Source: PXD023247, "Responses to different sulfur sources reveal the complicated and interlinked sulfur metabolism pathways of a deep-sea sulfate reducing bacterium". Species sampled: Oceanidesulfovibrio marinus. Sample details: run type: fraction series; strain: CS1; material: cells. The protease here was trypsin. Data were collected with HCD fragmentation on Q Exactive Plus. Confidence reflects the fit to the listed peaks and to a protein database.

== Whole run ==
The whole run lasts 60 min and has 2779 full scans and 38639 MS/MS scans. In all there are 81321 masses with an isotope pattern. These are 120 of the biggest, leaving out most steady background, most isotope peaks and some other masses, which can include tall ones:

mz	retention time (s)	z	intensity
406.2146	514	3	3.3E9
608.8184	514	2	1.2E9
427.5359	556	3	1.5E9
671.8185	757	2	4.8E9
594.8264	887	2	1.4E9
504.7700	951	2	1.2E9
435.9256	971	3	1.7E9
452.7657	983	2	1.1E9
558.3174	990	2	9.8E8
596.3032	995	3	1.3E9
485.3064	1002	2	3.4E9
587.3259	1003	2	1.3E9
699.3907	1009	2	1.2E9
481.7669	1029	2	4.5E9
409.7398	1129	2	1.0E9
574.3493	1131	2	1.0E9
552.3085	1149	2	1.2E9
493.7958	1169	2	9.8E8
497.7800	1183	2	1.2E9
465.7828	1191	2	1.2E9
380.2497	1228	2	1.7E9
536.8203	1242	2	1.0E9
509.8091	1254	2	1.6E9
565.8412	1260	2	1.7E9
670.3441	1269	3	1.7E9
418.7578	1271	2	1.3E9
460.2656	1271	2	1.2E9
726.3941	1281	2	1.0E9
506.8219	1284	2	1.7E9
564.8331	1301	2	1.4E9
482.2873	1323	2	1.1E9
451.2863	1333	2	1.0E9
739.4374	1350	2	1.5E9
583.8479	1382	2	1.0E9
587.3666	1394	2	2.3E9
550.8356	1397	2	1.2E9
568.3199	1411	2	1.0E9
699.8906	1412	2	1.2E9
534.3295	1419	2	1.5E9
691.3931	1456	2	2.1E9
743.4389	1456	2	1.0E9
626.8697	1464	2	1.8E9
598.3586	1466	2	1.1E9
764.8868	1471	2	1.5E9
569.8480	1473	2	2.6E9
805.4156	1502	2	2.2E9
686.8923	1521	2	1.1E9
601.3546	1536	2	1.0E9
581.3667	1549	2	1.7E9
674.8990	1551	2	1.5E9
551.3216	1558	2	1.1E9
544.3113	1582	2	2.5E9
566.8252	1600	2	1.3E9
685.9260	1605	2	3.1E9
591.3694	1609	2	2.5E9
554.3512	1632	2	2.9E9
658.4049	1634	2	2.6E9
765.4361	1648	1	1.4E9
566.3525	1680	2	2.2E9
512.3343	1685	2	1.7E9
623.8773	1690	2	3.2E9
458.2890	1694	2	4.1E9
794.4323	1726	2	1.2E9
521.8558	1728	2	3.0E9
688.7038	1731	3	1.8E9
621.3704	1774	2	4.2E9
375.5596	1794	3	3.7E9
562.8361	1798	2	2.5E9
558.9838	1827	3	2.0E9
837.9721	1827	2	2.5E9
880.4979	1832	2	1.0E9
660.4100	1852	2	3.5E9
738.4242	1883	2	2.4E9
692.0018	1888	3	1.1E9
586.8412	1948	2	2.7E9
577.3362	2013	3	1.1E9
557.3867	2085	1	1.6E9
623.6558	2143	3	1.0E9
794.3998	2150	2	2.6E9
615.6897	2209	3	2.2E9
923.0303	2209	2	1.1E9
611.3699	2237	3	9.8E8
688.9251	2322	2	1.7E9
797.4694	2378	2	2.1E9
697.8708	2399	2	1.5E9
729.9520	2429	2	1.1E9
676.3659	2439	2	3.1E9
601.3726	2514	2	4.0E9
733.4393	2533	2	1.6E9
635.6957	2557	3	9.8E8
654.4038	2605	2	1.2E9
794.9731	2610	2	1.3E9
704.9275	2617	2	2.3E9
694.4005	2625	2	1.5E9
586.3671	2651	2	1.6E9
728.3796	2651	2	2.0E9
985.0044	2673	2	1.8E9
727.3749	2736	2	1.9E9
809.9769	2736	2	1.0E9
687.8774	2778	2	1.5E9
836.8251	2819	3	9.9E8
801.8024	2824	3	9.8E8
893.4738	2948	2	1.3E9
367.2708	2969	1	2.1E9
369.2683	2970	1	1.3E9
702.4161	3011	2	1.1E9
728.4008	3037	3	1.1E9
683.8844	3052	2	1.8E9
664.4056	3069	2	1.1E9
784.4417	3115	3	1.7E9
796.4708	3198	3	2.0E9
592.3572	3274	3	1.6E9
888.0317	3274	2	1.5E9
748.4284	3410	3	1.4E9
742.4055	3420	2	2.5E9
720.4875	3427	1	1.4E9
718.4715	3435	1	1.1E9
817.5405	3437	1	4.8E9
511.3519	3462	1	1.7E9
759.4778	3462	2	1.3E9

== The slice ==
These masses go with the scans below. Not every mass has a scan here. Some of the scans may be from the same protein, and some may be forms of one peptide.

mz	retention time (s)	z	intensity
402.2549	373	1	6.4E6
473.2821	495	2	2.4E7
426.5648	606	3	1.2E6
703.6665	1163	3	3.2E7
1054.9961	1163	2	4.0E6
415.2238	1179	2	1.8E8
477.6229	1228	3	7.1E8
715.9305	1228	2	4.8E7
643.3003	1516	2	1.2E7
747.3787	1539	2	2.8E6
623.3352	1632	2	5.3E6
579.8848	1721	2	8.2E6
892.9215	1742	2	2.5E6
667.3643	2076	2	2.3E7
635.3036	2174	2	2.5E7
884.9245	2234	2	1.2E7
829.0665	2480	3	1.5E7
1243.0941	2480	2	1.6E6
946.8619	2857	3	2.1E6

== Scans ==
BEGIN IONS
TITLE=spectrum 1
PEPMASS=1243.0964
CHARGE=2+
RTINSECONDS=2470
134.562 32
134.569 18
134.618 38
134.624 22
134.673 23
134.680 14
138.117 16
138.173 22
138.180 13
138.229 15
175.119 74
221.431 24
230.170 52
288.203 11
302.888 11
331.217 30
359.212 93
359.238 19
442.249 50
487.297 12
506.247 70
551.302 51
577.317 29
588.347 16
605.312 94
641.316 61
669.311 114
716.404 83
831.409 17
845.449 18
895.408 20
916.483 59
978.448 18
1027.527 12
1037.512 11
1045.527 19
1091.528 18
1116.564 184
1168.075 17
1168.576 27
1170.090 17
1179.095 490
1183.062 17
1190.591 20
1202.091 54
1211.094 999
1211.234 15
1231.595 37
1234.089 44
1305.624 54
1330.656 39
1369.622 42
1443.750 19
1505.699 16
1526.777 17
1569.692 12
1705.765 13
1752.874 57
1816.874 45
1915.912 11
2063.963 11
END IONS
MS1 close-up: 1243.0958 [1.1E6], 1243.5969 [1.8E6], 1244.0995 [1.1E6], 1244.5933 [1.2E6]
Rank 1: (tmt)-EM(ox)YPEM(ox)IVDAEAEGATQALR
Est. probability: 0.99
Lower-ranked matches: none
Identified fragments:
y1: 175.12
whole tag: 230.17
y2: 288.20
a1: 331.22
b1: 359.21
y3: 359.24
b2-CH4SO: 442.25
y4: 487.30
b2: 506.25
y5: 588.35
b3-CH4SO: 605.31
a3: 641.32
b3: 669.31
y7: 716.40
b5-CH4SO: 831.41
y8: 845.45
b5: 895.41
y9: 916.48
b6-CH4SO: 978.45
y10-H2O: 1027.53
y10: 1045.53
b7-CH4SO: 1091.53
y11: 1116.56
b8-CH4SO: 1190.59
precursor-CH4SO++: 1211.09
y12: 1231.60
precursor-H2O++: 1234.09
b9-CH4SO: 1305.62
y13: 1330.66
b9: 1369.62
y14: 1443.75
b11-CH4SO: 1505.70
y15-CH4SO: 1526.78
b11: 1569.69
y17-CH4SO: 1752.87
y17: 1816.87

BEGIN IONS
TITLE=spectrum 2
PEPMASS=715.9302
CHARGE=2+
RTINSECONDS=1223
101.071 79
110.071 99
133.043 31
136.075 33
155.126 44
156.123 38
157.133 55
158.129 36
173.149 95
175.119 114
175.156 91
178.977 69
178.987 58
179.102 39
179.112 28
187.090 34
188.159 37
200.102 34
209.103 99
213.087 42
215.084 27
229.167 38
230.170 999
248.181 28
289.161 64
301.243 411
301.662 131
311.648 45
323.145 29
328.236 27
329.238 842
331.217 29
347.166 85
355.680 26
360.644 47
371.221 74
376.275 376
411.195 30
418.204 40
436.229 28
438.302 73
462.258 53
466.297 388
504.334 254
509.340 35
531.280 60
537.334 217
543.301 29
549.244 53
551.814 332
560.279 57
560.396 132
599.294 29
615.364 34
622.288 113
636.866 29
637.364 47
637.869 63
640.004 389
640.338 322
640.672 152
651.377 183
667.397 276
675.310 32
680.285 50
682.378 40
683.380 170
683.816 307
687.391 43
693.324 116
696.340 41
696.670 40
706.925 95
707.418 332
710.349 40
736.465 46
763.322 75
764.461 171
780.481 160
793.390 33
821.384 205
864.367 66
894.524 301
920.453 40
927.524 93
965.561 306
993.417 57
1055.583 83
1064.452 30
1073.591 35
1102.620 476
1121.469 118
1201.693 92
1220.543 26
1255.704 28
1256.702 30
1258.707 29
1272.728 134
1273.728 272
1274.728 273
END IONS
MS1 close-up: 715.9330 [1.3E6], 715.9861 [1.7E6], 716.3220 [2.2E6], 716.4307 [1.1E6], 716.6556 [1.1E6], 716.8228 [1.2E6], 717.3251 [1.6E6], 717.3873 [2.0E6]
Rank 1: (tmt)-VHANLYQK(tmt)
Est. probability: 0.99
Lower-ranked matches: none
Identified fragments:
immonium Q: 101.07
immonium H: 110.07
immonium Y: 136.08
internal-HA: 209.10
whole tag: 230.17
a1: 301.24
internal-HAN: 323.15
b1: 329.24
y1: 376.28
internal-HANL: 436.23
a2: 438.30
b2: 466.30
y2: 504.33
a3: 509.34
b3: 537.33
y7-NH3++: 543.30
y7++: 551.81
b4: 651.38
y3: 667.40
precursor-H2O++: 706.93
precursor-NH3++: 707.42
a5: 736.47
b5: 764.46
y4: 780.48
y5: 894.52
b6: 927.52
y6: 965.56
b7: 1055.58
y7: 1102.62

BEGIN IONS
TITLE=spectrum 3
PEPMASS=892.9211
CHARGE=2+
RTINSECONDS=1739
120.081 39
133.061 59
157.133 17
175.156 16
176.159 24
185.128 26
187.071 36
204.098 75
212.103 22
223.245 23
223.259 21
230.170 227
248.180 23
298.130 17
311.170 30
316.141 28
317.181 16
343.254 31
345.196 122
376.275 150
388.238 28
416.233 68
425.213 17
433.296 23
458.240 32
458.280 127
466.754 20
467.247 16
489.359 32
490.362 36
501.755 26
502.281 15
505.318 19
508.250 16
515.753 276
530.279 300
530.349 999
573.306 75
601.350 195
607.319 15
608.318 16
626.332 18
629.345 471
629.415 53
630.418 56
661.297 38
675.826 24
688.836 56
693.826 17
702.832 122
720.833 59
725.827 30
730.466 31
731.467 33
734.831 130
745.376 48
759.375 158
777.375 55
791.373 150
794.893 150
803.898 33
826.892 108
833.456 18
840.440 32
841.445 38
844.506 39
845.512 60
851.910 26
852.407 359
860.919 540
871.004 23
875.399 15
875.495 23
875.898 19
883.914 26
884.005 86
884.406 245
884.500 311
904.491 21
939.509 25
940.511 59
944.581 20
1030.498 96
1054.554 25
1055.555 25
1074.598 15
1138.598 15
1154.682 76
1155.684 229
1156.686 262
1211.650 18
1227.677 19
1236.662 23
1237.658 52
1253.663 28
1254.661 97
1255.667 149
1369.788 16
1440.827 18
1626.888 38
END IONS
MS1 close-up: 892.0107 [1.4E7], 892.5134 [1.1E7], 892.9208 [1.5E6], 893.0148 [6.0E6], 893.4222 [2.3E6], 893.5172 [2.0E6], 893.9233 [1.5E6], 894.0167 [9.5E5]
Rank 1: (tmt)-LDDRGEDGM(ox)SFIAN
Est. probability: 0.99
Lower-ranked matches: none
Identified fragments:
immonium F: 120.08
y1: 133.06
y2-NH3: 187.07
y2: 204.10
whole tag: 230.17
y3: 317.18
b1: 343.25
b2: 458.28
b7++: 515.75
b3: 573.31
b10++: 661.30
b11-H2O++: 725.83
b11++: 734.83
b12++: 791.37
b13++: 826.89
precursor-CH4SO++: 860.92
precursor-H2O++: 883.91
precursor-NH3++: 884.41
b7: 1030.50

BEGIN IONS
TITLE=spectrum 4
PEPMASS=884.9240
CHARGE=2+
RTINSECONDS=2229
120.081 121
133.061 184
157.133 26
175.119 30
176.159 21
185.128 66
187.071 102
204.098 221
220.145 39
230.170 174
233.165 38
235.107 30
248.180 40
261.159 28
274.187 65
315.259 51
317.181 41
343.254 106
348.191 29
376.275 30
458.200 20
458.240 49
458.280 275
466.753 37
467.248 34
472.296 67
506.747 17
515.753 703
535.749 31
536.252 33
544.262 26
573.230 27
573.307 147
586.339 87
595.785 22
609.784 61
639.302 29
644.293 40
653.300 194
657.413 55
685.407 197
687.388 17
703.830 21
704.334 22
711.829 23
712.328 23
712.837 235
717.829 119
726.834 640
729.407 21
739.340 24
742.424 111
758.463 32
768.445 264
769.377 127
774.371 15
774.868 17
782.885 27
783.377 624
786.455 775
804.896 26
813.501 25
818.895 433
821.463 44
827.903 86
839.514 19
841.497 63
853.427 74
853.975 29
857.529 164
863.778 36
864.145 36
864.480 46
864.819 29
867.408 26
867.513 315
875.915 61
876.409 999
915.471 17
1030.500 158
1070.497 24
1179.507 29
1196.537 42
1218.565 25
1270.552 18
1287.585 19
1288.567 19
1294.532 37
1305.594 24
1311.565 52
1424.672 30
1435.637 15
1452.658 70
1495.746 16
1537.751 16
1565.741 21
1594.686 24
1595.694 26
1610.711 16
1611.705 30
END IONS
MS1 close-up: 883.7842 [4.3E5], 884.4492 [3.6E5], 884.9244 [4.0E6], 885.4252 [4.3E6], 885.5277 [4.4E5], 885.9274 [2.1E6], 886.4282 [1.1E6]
Compared with scan 3, this peptide measures about 15.99 Da lighter. Shared peaks include that scan's b1, b2, b3, b7, b7++, y1, y2 and y3. Shifted by that mass, divided by the ion's charge: scan 3's b10++ to 653.30, b11++ to 726.83, b12++ to 783.38, b13++ to 818.90.
Rank 1: (tmt)-LDDRGEDGMSFIAN
Est. probability: 0.99
Lower-ranked matches: none
Identified fragments:
immonium F: 120.08
y1: 133.06
internal-IA-CO: 157.13
internal-IA: 185.13
y2-NH3: 187.07
y2: 204.10
whole tag: 230.17
internal-FI-CO: 233.17
internal-SF: 235.11
internal-FI: 261.16
a1: 315.26
y3: 317.18
b1: 343.25
internal-SFI: 348.19
internal-DRGE: 458.20
b2: 458.28
b7-H2O++: 506.75
b7++: 515.75
b8-NH3++: 535.75
b8-NH3++ 13C: 536.25
b8++: 544.26
b3: 573.31
b9++: 609.78
b10-H2O++: 644.29
b10++: 653.30
b11-H2O++: 717.83
b11++: 726.83
b4: 729.41
y7: 739.34
b12-H2O++: 774.37
b12-NH3++: 774.87
b12++: 783.38
b13++: 818.90
precursor-H2O++: 875.92
precursor-NH3++: 876.41
b6: 915.47
b7: 1030.50
b8-NH3: 1070.50
y11-NH3: 1179.51
y11: 1196.54
b9: 1218.57
b10-H2O: 1287.59
b10-NH3: 1288.57
y12-NH3: 1294.53
b10: 1305.59
y12: 1311.57
a11: 1424.67
b11-NH3: 1435.64
b11: 1452.66
a12: 1537.75
b12: 1565.74

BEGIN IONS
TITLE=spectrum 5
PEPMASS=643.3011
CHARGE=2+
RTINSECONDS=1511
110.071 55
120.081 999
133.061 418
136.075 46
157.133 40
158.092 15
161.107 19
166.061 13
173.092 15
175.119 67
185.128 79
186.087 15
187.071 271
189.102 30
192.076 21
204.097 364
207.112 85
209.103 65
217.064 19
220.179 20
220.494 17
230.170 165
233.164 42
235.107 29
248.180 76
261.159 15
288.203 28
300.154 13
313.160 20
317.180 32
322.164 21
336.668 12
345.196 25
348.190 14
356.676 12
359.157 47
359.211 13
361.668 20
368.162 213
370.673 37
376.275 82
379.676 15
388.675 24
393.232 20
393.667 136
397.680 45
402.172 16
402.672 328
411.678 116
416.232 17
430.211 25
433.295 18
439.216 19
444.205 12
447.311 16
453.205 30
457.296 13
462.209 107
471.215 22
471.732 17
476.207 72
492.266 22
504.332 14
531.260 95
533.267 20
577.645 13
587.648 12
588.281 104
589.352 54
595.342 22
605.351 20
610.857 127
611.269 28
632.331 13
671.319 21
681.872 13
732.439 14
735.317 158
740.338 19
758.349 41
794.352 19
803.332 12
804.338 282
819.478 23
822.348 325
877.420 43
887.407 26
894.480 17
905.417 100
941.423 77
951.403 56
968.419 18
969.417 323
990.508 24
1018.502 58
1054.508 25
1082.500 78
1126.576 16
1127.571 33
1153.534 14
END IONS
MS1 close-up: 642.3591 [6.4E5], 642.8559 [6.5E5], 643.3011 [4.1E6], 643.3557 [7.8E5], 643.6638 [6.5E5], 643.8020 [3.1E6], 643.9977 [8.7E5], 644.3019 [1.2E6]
Relative to scan 3, the neutral mass is about 499.24 Da lighter. Shared peaks include scan 3's y1, y2 and y3. Shifted by that mass: that scan's b7 to 531.26 (b3 here).
Rank 1: (tmt)-GEDGM(ox)SFIAN
Est. probability: 0.99
Lower-ranked matches: none
Identified fragments:
immonium F: 120.08
y1: 133.06
internal-IA-CO: 157.13
internal-IA: 185.13
y2-H2O: 186.09
y2-NH3: 187.07
y2: 204.10
internal-SF-CO: 207.11
whole tag: 230.17
internal-FI-CO: 233.16
internal-SF: 235.11
internal-FI: 261.16
y3-NH3: 300.15
y3: 317.18
internal-SFI: 348.19
b2: 416.23
b3: 531.26
y5-H2O: 533.27
b4: 588.28
b5-CH4SO: 671.32
b5: 735.32
b6-CH4SO: 758.35
a6: 794.35
b6-H2O: 804.34
b6: 822.35
b7-CH4SO: 905.42
a7: 941.42
b7-H2O: 951.40
b7: 969.42
b8-CH4SO: 1018.50
a8: 1054.51
b8: 1082.50
b9: 1153.53

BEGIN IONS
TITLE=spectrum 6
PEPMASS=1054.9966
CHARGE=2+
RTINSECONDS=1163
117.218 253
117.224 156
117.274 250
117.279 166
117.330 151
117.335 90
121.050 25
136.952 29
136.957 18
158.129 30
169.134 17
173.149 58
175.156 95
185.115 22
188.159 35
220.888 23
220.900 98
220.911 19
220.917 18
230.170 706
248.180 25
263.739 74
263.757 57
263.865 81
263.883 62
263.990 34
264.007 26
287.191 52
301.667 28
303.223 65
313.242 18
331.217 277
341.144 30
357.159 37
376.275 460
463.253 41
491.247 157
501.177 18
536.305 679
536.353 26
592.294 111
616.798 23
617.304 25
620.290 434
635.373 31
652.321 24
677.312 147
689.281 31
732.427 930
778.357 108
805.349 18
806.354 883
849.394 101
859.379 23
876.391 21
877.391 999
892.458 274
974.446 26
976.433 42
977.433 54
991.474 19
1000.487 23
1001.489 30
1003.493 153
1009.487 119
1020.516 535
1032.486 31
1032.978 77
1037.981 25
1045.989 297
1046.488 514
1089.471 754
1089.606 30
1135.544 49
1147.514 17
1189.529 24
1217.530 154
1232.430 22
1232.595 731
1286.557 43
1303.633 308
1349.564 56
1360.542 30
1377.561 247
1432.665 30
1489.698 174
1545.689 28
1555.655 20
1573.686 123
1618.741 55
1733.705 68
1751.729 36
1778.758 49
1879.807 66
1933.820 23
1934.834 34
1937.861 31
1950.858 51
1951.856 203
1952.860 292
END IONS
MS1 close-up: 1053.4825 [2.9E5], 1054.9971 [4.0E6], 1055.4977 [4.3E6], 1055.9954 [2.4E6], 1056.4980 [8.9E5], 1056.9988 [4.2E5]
Rank 1: (tmt)-TC(cam)EGEAPDQC(cam)PVC(cam)K(tmt)
Est. probability: 0.99
Lower-ranked matches: none
Identified fragments:
whole tag: 230.17
a1: 303.22
b1: 331.22
internal-PDQ: 341.14
internal-C(cam)PV: 357.16
y1: 376.28
a2: 463.25
b2: 491.25
internal-PDQC(cam): 501.18
y2: 536.31
a3: 592.29
y8++: 616.80
y8++ 13C: 617.30
b3: 620.29
y3: 635.37
y9++: 652.32
b4: 677.31
y4: 732.43
a5: 778.36
b5: 806.35
a6: 849.39
b6-H2O: 859.38
b6: 877.39
y5: 892.46
b7: 974.45
y6-NH3: 1003.49
y6: 1020.52
precursor-H2O++: 1045.99
precursor-NH3++: 1046.49
b8: 1089.47
y7: 1135.54
a9: 1189.53
b9: 1217.53
y8: 1232.60
y9: 1303.63
a10: 1349.56
b10-NH3: 1360.54
b10: 1377.56
y10: 1432.67
y11: 1489.70
a12: 1545.69
b12: 1573.69
y12: 1618.74
b13: 1733.71
y13: 1778.76

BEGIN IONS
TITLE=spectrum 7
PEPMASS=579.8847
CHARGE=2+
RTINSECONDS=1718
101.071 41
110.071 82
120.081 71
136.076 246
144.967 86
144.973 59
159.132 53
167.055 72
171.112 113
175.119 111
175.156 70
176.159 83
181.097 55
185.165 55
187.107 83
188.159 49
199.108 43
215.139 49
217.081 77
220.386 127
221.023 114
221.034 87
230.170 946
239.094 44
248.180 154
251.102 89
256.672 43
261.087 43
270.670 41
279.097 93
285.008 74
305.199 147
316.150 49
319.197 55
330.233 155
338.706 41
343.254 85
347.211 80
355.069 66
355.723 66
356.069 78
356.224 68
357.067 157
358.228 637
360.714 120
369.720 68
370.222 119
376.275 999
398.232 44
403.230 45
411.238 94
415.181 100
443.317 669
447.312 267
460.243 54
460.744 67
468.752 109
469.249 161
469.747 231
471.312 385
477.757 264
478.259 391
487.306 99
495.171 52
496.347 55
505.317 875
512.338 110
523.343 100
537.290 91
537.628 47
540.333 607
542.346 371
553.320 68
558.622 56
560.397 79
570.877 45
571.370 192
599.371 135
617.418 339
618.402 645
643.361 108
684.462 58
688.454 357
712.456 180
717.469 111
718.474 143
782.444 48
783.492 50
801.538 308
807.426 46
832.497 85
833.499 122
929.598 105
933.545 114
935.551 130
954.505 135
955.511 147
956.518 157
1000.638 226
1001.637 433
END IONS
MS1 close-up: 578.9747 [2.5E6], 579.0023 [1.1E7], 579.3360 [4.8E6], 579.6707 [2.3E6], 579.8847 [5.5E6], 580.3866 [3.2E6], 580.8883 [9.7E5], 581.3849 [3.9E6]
Rank 1: (tmt)-QLAGIAK(tmt)
Est. probability: 0.99
Lower-ranked matches: none
Identified fragments:
immonium Q: 101.07
whole tag: 230.17
a1: 330.23
b1: 358.23
y1: 376.28
a2: 443.32
y2: 447.31
b2: 471.31
b3: 542.35
y3: 560.40
precursor-H2O++: 570.88
precursor-NH3++: 571.37
b4: 599.37
y4: 617.42
a5: 684.46
y5: 688.45
b5: 712.46
b6: 783.49
y6: 801.54

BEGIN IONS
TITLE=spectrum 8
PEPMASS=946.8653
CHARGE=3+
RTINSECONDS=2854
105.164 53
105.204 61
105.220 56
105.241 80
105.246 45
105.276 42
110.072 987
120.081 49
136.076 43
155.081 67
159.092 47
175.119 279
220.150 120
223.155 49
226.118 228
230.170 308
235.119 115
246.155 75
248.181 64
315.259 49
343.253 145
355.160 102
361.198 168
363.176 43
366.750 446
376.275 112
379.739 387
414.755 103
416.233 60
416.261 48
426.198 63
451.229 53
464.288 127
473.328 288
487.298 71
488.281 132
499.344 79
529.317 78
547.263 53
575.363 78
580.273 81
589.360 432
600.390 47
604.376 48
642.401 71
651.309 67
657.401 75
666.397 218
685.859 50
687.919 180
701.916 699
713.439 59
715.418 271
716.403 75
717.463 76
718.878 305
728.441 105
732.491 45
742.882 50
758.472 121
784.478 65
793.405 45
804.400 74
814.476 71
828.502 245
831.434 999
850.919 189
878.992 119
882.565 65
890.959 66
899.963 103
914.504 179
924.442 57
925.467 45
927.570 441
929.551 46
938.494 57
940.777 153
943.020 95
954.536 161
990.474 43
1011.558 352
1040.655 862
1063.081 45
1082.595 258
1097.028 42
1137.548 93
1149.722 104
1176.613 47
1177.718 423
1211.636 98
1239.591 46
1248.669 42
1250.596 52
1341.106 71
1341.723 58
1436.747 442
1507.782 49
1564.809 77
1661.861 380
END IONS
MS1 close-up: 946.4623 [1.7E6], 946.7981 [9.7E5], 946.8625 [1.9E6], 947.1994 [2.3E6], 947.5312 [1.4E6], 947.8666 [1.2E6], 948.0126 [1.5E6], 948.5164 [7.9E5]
Rank 1: (tmt)-LGVTDIVLHPGAPQEAGPEAGIAAVAR
Est. probability: 0.99
Lower-ranked matches: none
Identified fragments:
immonium H: 110.07
internal-PG: 155.08
y1: 175.12
internal-PQ: 226.12
whole tag: 230.17
internal-HP: 235.12
y2: 246.16
a1: 315.26
b1: 343.25
internal-PQE: 355.16
internal-HPGA: 363.18
y4: 416.26
internal-APQE: 426.20
internal-PGAPQ: 451.23
y5: 487.30
b3: 499.34
internal-PGAPQE: 580.27
b9++: 589.36
b4: 600.39
y7: 657.40
b11++: 666.40
b12++: 701.92
b5: 715.42
y15++: 718.88
y8: 728.44
b14++: 814.48
b6: 828.50
y18++: 831.43
b15++: 878.99
y19-H2O++: 890.96
y19++: 899.96
b16++: 914.50
b7: 927.57
b17++: 943.02
y10: 954.54
y11: 1011.56
b8: 1040.66
y12: 1082.60
a9: 1149.72
b9: 1177.72
y13: 1211.64
y26++: 1248.67
y15: 1436.75
y16: 1507.78
y17: 1564.81
y18: 1661.86

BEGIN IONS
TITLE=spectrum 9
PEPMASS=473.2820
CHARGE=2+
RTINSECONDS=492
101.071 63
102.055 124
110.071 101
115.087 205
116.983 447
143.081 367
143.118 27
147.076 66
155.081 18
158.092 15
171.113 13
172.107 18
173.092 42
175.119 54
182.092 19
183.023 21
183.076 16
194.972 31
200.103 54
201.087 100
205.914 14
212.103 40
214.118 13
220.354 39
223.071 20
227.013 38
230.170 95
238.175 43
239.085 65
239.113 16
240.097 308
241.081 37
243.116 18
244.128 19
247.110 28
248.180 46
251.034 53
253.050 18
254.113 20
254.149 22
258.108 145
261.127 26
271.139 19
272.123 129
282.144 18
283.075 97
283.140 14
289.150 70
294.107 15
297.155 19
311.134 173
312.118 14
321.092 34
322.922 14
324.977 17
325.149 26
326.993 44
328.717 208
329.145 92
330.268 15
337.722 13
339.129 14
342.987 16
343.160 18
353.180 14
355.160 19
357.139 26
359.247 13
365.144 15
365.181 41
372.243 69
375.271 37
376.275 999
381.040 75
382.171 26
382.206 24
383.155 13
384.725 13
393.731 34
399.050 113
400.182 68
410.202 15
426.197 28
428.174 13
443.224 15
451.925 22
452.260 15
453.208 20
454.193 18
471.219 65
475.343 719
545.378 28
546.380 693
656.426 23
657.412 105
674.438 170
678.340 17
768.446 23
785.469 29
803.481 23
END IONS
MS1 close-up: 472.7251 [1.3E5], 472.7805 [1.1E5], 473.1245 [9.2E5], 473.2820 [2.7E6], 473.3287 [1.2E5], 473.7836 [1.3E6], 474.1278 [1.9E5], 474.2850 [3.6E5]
Rank 1: AAEQAVK(tmt)
Est. probability: 0.95
Lower-ranked matches: none
Identified fragments:
immonium Q: 101.07
immonium E: 102.06
a2: 115.09
b2: 143.08
internal-AV-CO: 143.12
internal-AV: 171.11
internal-QA-CO: 172.11
internal-AE-CO: 173.09
internal-AE-H2O: 183.08
internal-QA: 200.10
internal-AE: 201.09
whole tag: 230.17
internal-EQ-H2O: 240.10
a3: 244.13
b3-H2O: 254.11
internal-EQ: 258.11
b3: 272.12
internal-AEQ-H2O: 311.13
internal-AEQ: 329.15
y4++: 337.72
y1-NH3: 359.25
y1: 376.28
b4-H2O: 382.17
b4-NH3: 383.16
y5-NH3++: 393.73
b4: 400.18
a5: 443.22
b5-H2O: 453.21
b5-NH3: 454.19
b5: 471.22
y2: 475.34
y3: 546.38
y4-H2O: 656.43
y4-NH3: 657.41
y4: 674.44
y5-H2O: 785.47
y5: 803.48

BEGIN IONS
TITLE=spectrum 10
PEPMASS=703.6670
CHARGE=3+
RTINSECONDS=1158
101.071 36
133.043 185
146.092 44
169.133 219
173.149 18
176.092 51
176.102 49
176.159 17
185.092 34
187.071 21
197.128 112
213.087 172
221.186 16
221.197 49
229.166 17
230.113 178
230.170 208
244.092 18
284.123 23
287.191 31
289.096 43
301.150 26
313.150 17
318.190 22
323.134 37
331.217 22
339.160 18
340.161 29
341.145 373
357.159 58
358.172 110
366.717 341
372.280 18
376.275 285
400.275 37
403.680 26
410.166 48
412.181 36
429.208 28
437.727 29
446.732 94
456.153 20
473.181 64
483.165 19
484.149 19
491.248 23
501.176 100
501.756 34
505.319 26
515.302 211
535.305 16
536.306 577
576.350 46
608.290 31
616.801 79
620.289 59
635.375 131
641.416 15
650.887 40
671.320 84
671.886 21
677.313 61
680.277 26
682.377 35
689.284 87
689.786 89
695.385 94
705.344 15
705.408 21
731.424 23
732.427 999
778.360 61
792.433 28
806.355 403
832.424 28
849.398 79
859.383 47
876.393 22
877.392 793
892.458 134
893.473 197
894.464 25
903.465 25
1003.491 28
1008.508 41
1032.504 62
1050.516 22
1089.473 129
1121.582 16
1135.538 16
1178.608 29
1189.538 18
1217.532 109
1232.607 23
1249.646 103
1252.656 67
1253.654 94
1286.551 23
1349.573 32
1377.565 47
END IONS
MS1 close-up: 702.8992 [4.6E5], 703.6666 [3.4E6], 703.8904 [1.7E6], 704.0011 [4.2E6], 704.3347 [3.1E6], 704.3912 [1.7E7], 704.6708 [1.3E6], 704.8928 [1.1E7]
The same neutral mass as scan 6, at another charge and at about the same time. Recurring here: scan 6's b10, y1, y2, y3, y4, y5, y7 and y8++.
Rank 1: (tmt)-TC(cam)EGEAPDQC(cam)PVC(cam)K(tmt)
Est. probability: 0.99
Lower-ranked matches: none
Identified fragments:
immonium Q: 101.07
immonium C(cam): 133.04
internal-PV-CO: 169.13
internal-PD-CO: 185.09
internal-EG: 187.07
internal-PV: 197.13
internal-PD: 213.09
whole tag: 230.17
internal-DQ: 244.09
internal-APD: 284.12
internal-QC(cam): 289.10
y3++: 318.19
b1: 331.22
internal-PDQ: 341.15
internal-C(cam)PV: 357.16
y4++: 366.72
y1: 376.28
internal-APDQ: 412.18
y5++: 446.73
b2: 491.25
internal-PDQC(cam): 501.18
y2: 536.31
y8-NH3++: 608.29
y8++: 616.80
b3: 620.29
y3: 635.38
b4: 677.31
y4: 732.43
a5: 778.36
b5: 806.36
a6: 849.40
b6-H2O: 859.38
b6: 877.39
y5: 892.46
y6-NH3: 1003.49
b8: 1089.47
y7: 1135.54
a9: 1189.54
b9: 1217.53
a10: 1349.57
b10: 1377.57

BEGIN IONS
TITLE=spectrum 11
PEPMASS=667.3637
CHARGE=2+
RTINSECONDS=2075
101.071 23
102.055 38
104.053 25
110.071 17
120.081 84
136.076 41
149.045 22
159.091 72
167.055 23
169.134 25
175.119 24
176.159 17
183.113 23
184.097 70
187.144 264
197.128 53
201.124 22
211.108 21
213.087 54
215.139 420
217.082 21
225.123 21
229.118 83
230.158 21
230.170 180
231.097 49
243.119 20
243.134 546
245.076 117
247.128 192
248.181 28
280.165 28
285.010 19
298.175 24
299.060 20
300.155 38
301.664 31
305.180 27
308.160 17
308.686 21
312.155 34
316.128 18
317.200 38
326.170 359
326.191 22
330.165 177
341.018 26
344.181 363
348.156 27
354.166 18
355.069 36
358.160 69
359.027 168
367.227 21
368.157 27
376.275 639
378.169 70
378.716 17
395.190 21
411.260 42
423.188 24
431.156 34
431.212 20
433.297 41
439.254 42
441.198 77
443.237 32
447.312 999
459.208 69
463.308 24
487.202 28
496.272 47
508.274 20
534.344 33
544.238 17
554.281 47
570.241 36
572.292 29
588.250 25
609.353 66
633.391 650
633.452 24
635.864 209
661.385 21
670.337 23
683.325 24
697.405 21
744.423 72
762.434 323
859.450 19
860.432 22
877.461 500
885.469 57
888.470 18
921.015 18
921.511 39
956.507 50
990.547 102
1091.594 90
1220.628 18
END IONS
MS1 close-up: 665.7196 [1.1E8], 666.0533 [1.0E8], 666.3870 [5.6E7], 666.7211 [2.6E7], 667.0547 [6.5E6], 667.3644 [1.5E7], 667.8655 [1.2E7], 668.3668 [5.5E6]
Rank 1: LETLDEWAK(tmt)
Est. probability: 0.99
Lower-ranked matches: none
Identified fragments:
immonium E: 102.06
immonium W: 159.09
internal-LD-CO: 201.12
internal-ET-H2O: 213.09
a2: 215.14
internal-DE-CO: 217.08
b2-H2O: 225.12
internal-LD: 229.12
whole tag: 230.17
internal-ET: 231.10
b2: 243.13
internal-DE: 245.08
internal-TLD-H2O: 312.16
internal-EW: 316.13
b3-H2O: 326.17
internal-TLD: 330.17
b3: 344.18
internal-LDE: 358.16
y1: 376.28
internal-DEW: 431.16
b4-H2O: 439.25
y2: 447.31
internal-ETLD: 459.21
internal-LDEW: 544.24
b5-H2O: 554.28
b5: 572.29
y3: 633.39
b6-H2O: 683.33
y4-H2O: 744.42
y4: 762.43
y5-H2O: 859.45
y5-NH3: 860.43
y5: 877.46
y6: 990.55
y7: 1091.59
y8: 1220.63

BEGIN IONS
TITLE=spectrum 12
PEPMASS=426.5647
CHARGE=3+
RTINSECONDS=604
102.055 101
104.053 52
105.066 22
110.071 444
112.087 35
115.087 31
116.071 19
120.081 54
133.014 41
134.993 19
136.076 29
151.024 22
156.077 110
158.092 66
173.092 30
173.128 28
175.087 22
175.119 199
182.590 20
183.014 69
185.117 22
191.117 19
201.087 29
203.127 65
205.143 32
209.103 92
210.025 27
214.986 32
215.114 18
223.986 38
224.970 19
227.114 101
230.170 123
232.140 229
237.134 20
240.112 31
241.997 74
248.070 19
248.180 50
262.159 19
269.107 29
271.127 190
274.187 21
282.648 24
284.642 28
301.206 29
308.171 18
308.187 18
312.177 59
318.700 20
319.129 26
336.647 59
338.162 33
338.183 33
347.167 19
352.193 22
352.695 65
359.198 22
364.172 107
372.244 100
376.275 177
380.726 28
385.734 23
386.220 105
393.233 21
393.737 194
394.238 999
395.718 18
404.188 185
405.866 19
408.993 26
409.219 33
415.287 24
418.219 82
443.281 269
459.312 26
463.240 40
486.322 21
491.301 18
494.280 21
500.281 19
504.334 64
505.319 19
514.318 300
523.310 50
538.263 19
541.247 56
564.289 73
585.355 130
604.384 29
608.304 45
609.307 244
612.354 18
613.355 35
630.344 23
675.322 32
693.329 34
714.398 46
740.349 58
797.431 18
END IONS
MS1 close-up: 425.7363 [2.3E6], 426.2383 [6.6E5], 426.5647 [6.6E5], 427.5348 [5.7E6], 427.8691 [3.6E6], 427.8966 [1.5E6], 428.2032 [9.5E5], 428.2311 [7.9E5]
Rank 1: (tmt)-AAAAAETVHAH
Est. probability: 0.99
Lower-ranked matches: none
Identified fragments:
immonium E: 102.06
immonium H: 110.07
y1: 156.08
y3++: 182.59
y2-H2O: 209.10
y2: 227.11
whole tag: 230.17
y5++: 282.65
b1: 301.21
internal-VHA: 308.17
y6-H2O++: 338.16
internal-TVH: 338.18
y6++: 347.17
y3: 364.17
b2: 372.24
internal-TVHA: 409.22
a3: 415.29
b3: 443.28
y4: 463.24
a4: 486.32
b4: 514.32
y5: 564.29
b5: 585.36
y6-H2O: 675.32
y6: 693.33
b6: 714.40
b7-H2O: 797.43

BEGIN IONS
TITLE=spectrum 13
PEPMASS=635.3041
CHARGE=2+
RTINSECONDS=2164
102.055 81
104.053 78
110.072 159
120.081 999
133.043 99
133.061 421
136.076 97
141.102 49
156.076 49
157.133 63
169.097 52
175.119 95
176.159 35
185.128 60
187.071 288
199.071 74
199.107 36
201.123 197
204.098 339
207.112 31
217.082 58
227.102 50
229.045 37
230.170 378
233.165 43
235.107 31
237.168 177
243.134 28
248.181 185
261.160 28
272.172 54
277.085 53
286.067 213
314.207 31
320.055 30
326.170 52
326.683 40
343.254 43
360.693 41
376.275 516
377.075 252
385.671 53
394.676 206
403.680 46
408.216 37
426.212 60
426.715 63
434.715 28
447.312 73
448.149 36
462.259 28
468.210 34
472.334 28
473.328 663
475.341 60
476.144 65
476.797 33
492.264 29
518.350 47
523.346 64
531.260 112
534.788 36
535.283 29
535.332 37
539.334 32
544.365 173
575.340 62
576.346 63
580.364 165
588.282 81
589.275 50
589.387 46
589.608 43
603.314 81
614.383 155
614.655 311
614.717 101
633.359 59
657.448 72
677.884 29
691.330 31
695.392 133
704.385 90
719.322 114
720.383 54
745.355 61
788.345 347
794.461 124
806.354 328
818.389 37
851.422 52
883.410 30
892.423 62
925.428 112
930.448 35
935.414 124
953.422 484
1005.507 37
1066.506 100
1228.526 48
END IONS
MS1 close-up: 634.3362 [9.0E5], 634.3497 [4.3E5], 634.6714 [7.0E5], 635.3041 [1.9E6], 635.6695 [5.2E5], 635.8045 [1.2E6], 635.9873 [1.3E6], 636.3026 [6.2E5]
Against scan 5, the neutral mass is about 15.99 Da lighter. Recurring here: that scan's b3, b4, y1 and y2. Moved by the same mass: that scan's b5 to 719.32, b6 to 806.35, b7 to 953.42, b8 to 1066.51.
Rank 1: (tmt)-GEDGMSFIAN
Est. probability: 0.99
Lower-ranked matches: none
Identified fragments:
immonium E: 102.06
immonium M: 104.05
immonium F: 120.08
y1: 133.06
y2-NH3: 187.07
y2: 204.10
whole tag: 230.17
b3: 531.26
b4: 588.28
a5: 691.33
b5: 719.32
b6-H2O: 788.35
b6: 806.35
a7: 925.43
b7-H2O: 935.41
b7: 953.42
b8: 1066.51

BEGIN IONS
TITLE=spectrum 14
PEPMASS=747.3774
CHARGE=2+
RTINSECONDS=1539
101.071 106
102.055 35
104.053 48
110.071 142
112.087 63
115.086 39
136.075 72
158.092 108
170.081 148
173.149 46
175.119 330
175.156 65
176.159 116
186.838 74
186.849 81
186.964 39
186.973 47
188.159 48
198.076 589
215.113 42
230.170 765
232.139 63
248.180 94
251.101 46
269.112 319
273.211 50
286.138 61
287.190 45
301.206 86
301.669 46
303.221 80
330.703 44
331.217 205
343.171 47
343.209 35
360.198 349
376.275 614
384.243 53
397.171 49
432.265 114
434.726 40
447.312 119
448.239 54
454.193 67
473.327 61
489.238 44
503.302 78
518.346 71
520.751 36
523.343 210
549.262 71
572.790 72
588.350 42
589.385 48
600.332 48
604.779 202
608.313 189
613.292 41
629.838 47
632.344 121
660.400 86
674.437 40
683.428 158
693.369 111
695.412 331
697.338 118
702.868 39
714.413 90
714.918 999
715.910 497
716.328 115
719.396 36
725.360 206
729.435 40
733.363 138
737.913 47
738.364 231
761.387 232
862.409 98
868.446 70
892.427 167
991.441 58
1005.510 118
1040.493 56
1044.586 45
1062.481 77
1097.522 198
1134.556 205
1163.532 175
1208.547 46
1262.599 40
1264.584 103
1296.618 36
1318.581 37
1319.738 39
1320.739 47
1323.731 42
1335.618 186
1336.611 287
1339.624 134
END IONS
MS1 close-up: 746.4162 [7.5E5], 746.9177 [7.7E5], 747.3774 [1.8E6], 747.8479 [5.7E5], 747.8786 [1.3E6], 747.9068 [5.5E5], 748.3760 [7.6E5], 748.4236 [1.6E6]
Rank 1: (tmt)-TTAEEMLEQGR
Est. probability: 0.99
Lower-ranked matches: none
Identified fragments:
immonium Q: 101.07
immonium E: 102.06
immonium M: 104.05
immonium R-NH3: 112.09
y1-NH3: 158.09
y1: 175.12
y2-NH3: 215.11
whole tag: 230.17
y2: 232.14
y5++: 301.67
a1: 303.22
b1: 331.22
y3-NH3: 343.17
y3: 360.20
b2: 432.27
y4: 489.24
b3: 503.30
b4: 632.34
y6: 733.36
precursor-H2O++: 738.36
b5: 761.39
y7: 862.41
b6: 892.43
y8: 991.44
b7: 1005.51
y9: 1062.48
b8: 1134.56
y10: 1163.53
b9: 1262.60

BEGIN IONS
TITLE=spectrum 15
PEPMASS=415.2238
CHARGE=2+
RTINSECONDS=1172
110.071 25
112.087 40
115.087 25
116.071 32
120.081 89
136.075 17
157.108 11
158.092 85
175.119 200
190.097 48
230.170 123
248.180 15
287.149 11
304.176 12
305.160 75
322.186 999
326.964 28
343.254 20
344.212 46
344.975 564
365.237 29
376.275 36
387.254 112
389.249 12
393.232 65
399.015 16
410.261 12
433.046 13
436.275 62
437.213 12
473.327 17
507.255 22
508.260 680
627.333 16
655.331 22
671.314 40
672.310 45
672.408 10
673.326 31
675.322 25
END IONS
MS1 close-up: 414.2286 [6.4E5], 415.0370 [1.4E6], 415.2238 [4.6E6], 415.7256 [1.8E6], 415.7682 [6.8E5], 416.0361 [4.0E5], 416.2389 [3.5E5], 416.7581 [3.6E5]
Rank 1: unidentified

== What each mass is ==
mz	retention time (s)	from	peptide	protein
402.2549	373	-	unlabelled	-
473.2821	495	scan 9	AAEQAVK(tmt)	Transaldolase (A0ABX6NLS1)
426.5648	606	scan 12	(tmt)-AAAAAETVHAH	Rubrerythrin family protein (A0A6P1ZDZ5)
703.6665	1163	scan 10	(tmt)-TC(cam)EGEAPDQC(cam)PVC(cam)K(tmt)	Rubrerythrin family protein (A0A6P1ZDZ5)
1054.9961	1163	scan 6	(tmt)-TC(cam)EGEAPDQC(cam)PVC(cam)K(tmt)	Rubrerythrin family protein (A0A6P1ZDZ5)
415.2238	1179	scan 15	unlabelled	-
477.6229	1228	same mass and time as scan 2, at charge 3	(tmt)-VHANLYQK(tmt)	Rubrerythrin family protein (A0A6P1ZDZ5)
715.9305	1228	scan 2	(tmt)-VHANLYQK(tmt)	Rubrerythrin family protein (A0A6P1ZDZ5)
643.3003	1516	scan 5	(tmt)-GEDGM(ox)SFIAN	Transaldolase (A0ABX6NLS1)
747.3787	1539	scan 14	(tmt)-TTAEEMLEQGR	Transaldolase (A0ABX6NLS1)
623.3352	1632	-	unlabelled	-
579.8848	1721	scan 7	(tmt)-QLAGIAK(tmt)	nfo
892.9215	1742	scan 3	(tmt)-LDDRGEDGM(ox)SFIAN	Transaldolase (A0ABX6NLS1)
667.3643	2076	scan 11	LETLDEWAK(tmt)	Transaldolase (A0ABX6NLS1)
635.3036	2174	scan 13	(tmt)-GEDGMSFIAN	Transaldolase (A0ABX6NLS1)
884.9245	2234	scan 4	(tmt)-LDDRGEDGMSFIAN	Transaldolase (A0ABX6NLS1)
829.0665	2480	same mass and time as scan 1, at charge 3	(tmt)-EM(ox)YPEM(ox)IVDAEAEGATQALR	Rubrerythrin family protein (A0A6P1ZDZ5)
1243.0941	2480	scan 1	(tmt)-EM(ox)YPEM(ox)IVDAEAEGATQALR	Rubrerythrin family protein (A0A6P1ZDZ5)
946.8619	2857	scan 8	(tmt)-LGVTDIVLHPGAPQEAGPEAGIAAVAR	nfo

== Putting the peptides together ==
- Scans 1, 2, 6, 10 and 12: 4 peptides of Rubrerythrin family protein (DQK91_17010, A0A6P1ZDZ5). These scans cover residues 43-53, 82-101, 112-119 and 141-154 of its 164 residues.
- Scans 3, 4, 5, 9, 11, 13 and 14: 5 peptides of Transaldolase (E8L03_20695, A0ABX6NLS1). These scans cover residues 91-101, 123-129, 169-182 and 222-230 of its 288 residues.
- Scans 7 and 8: 2 peptides of Probable endonuclease 4 (nfo, A0ABX6NF91). These scans cover residues 117-143 and 307-313 of its 314 residues.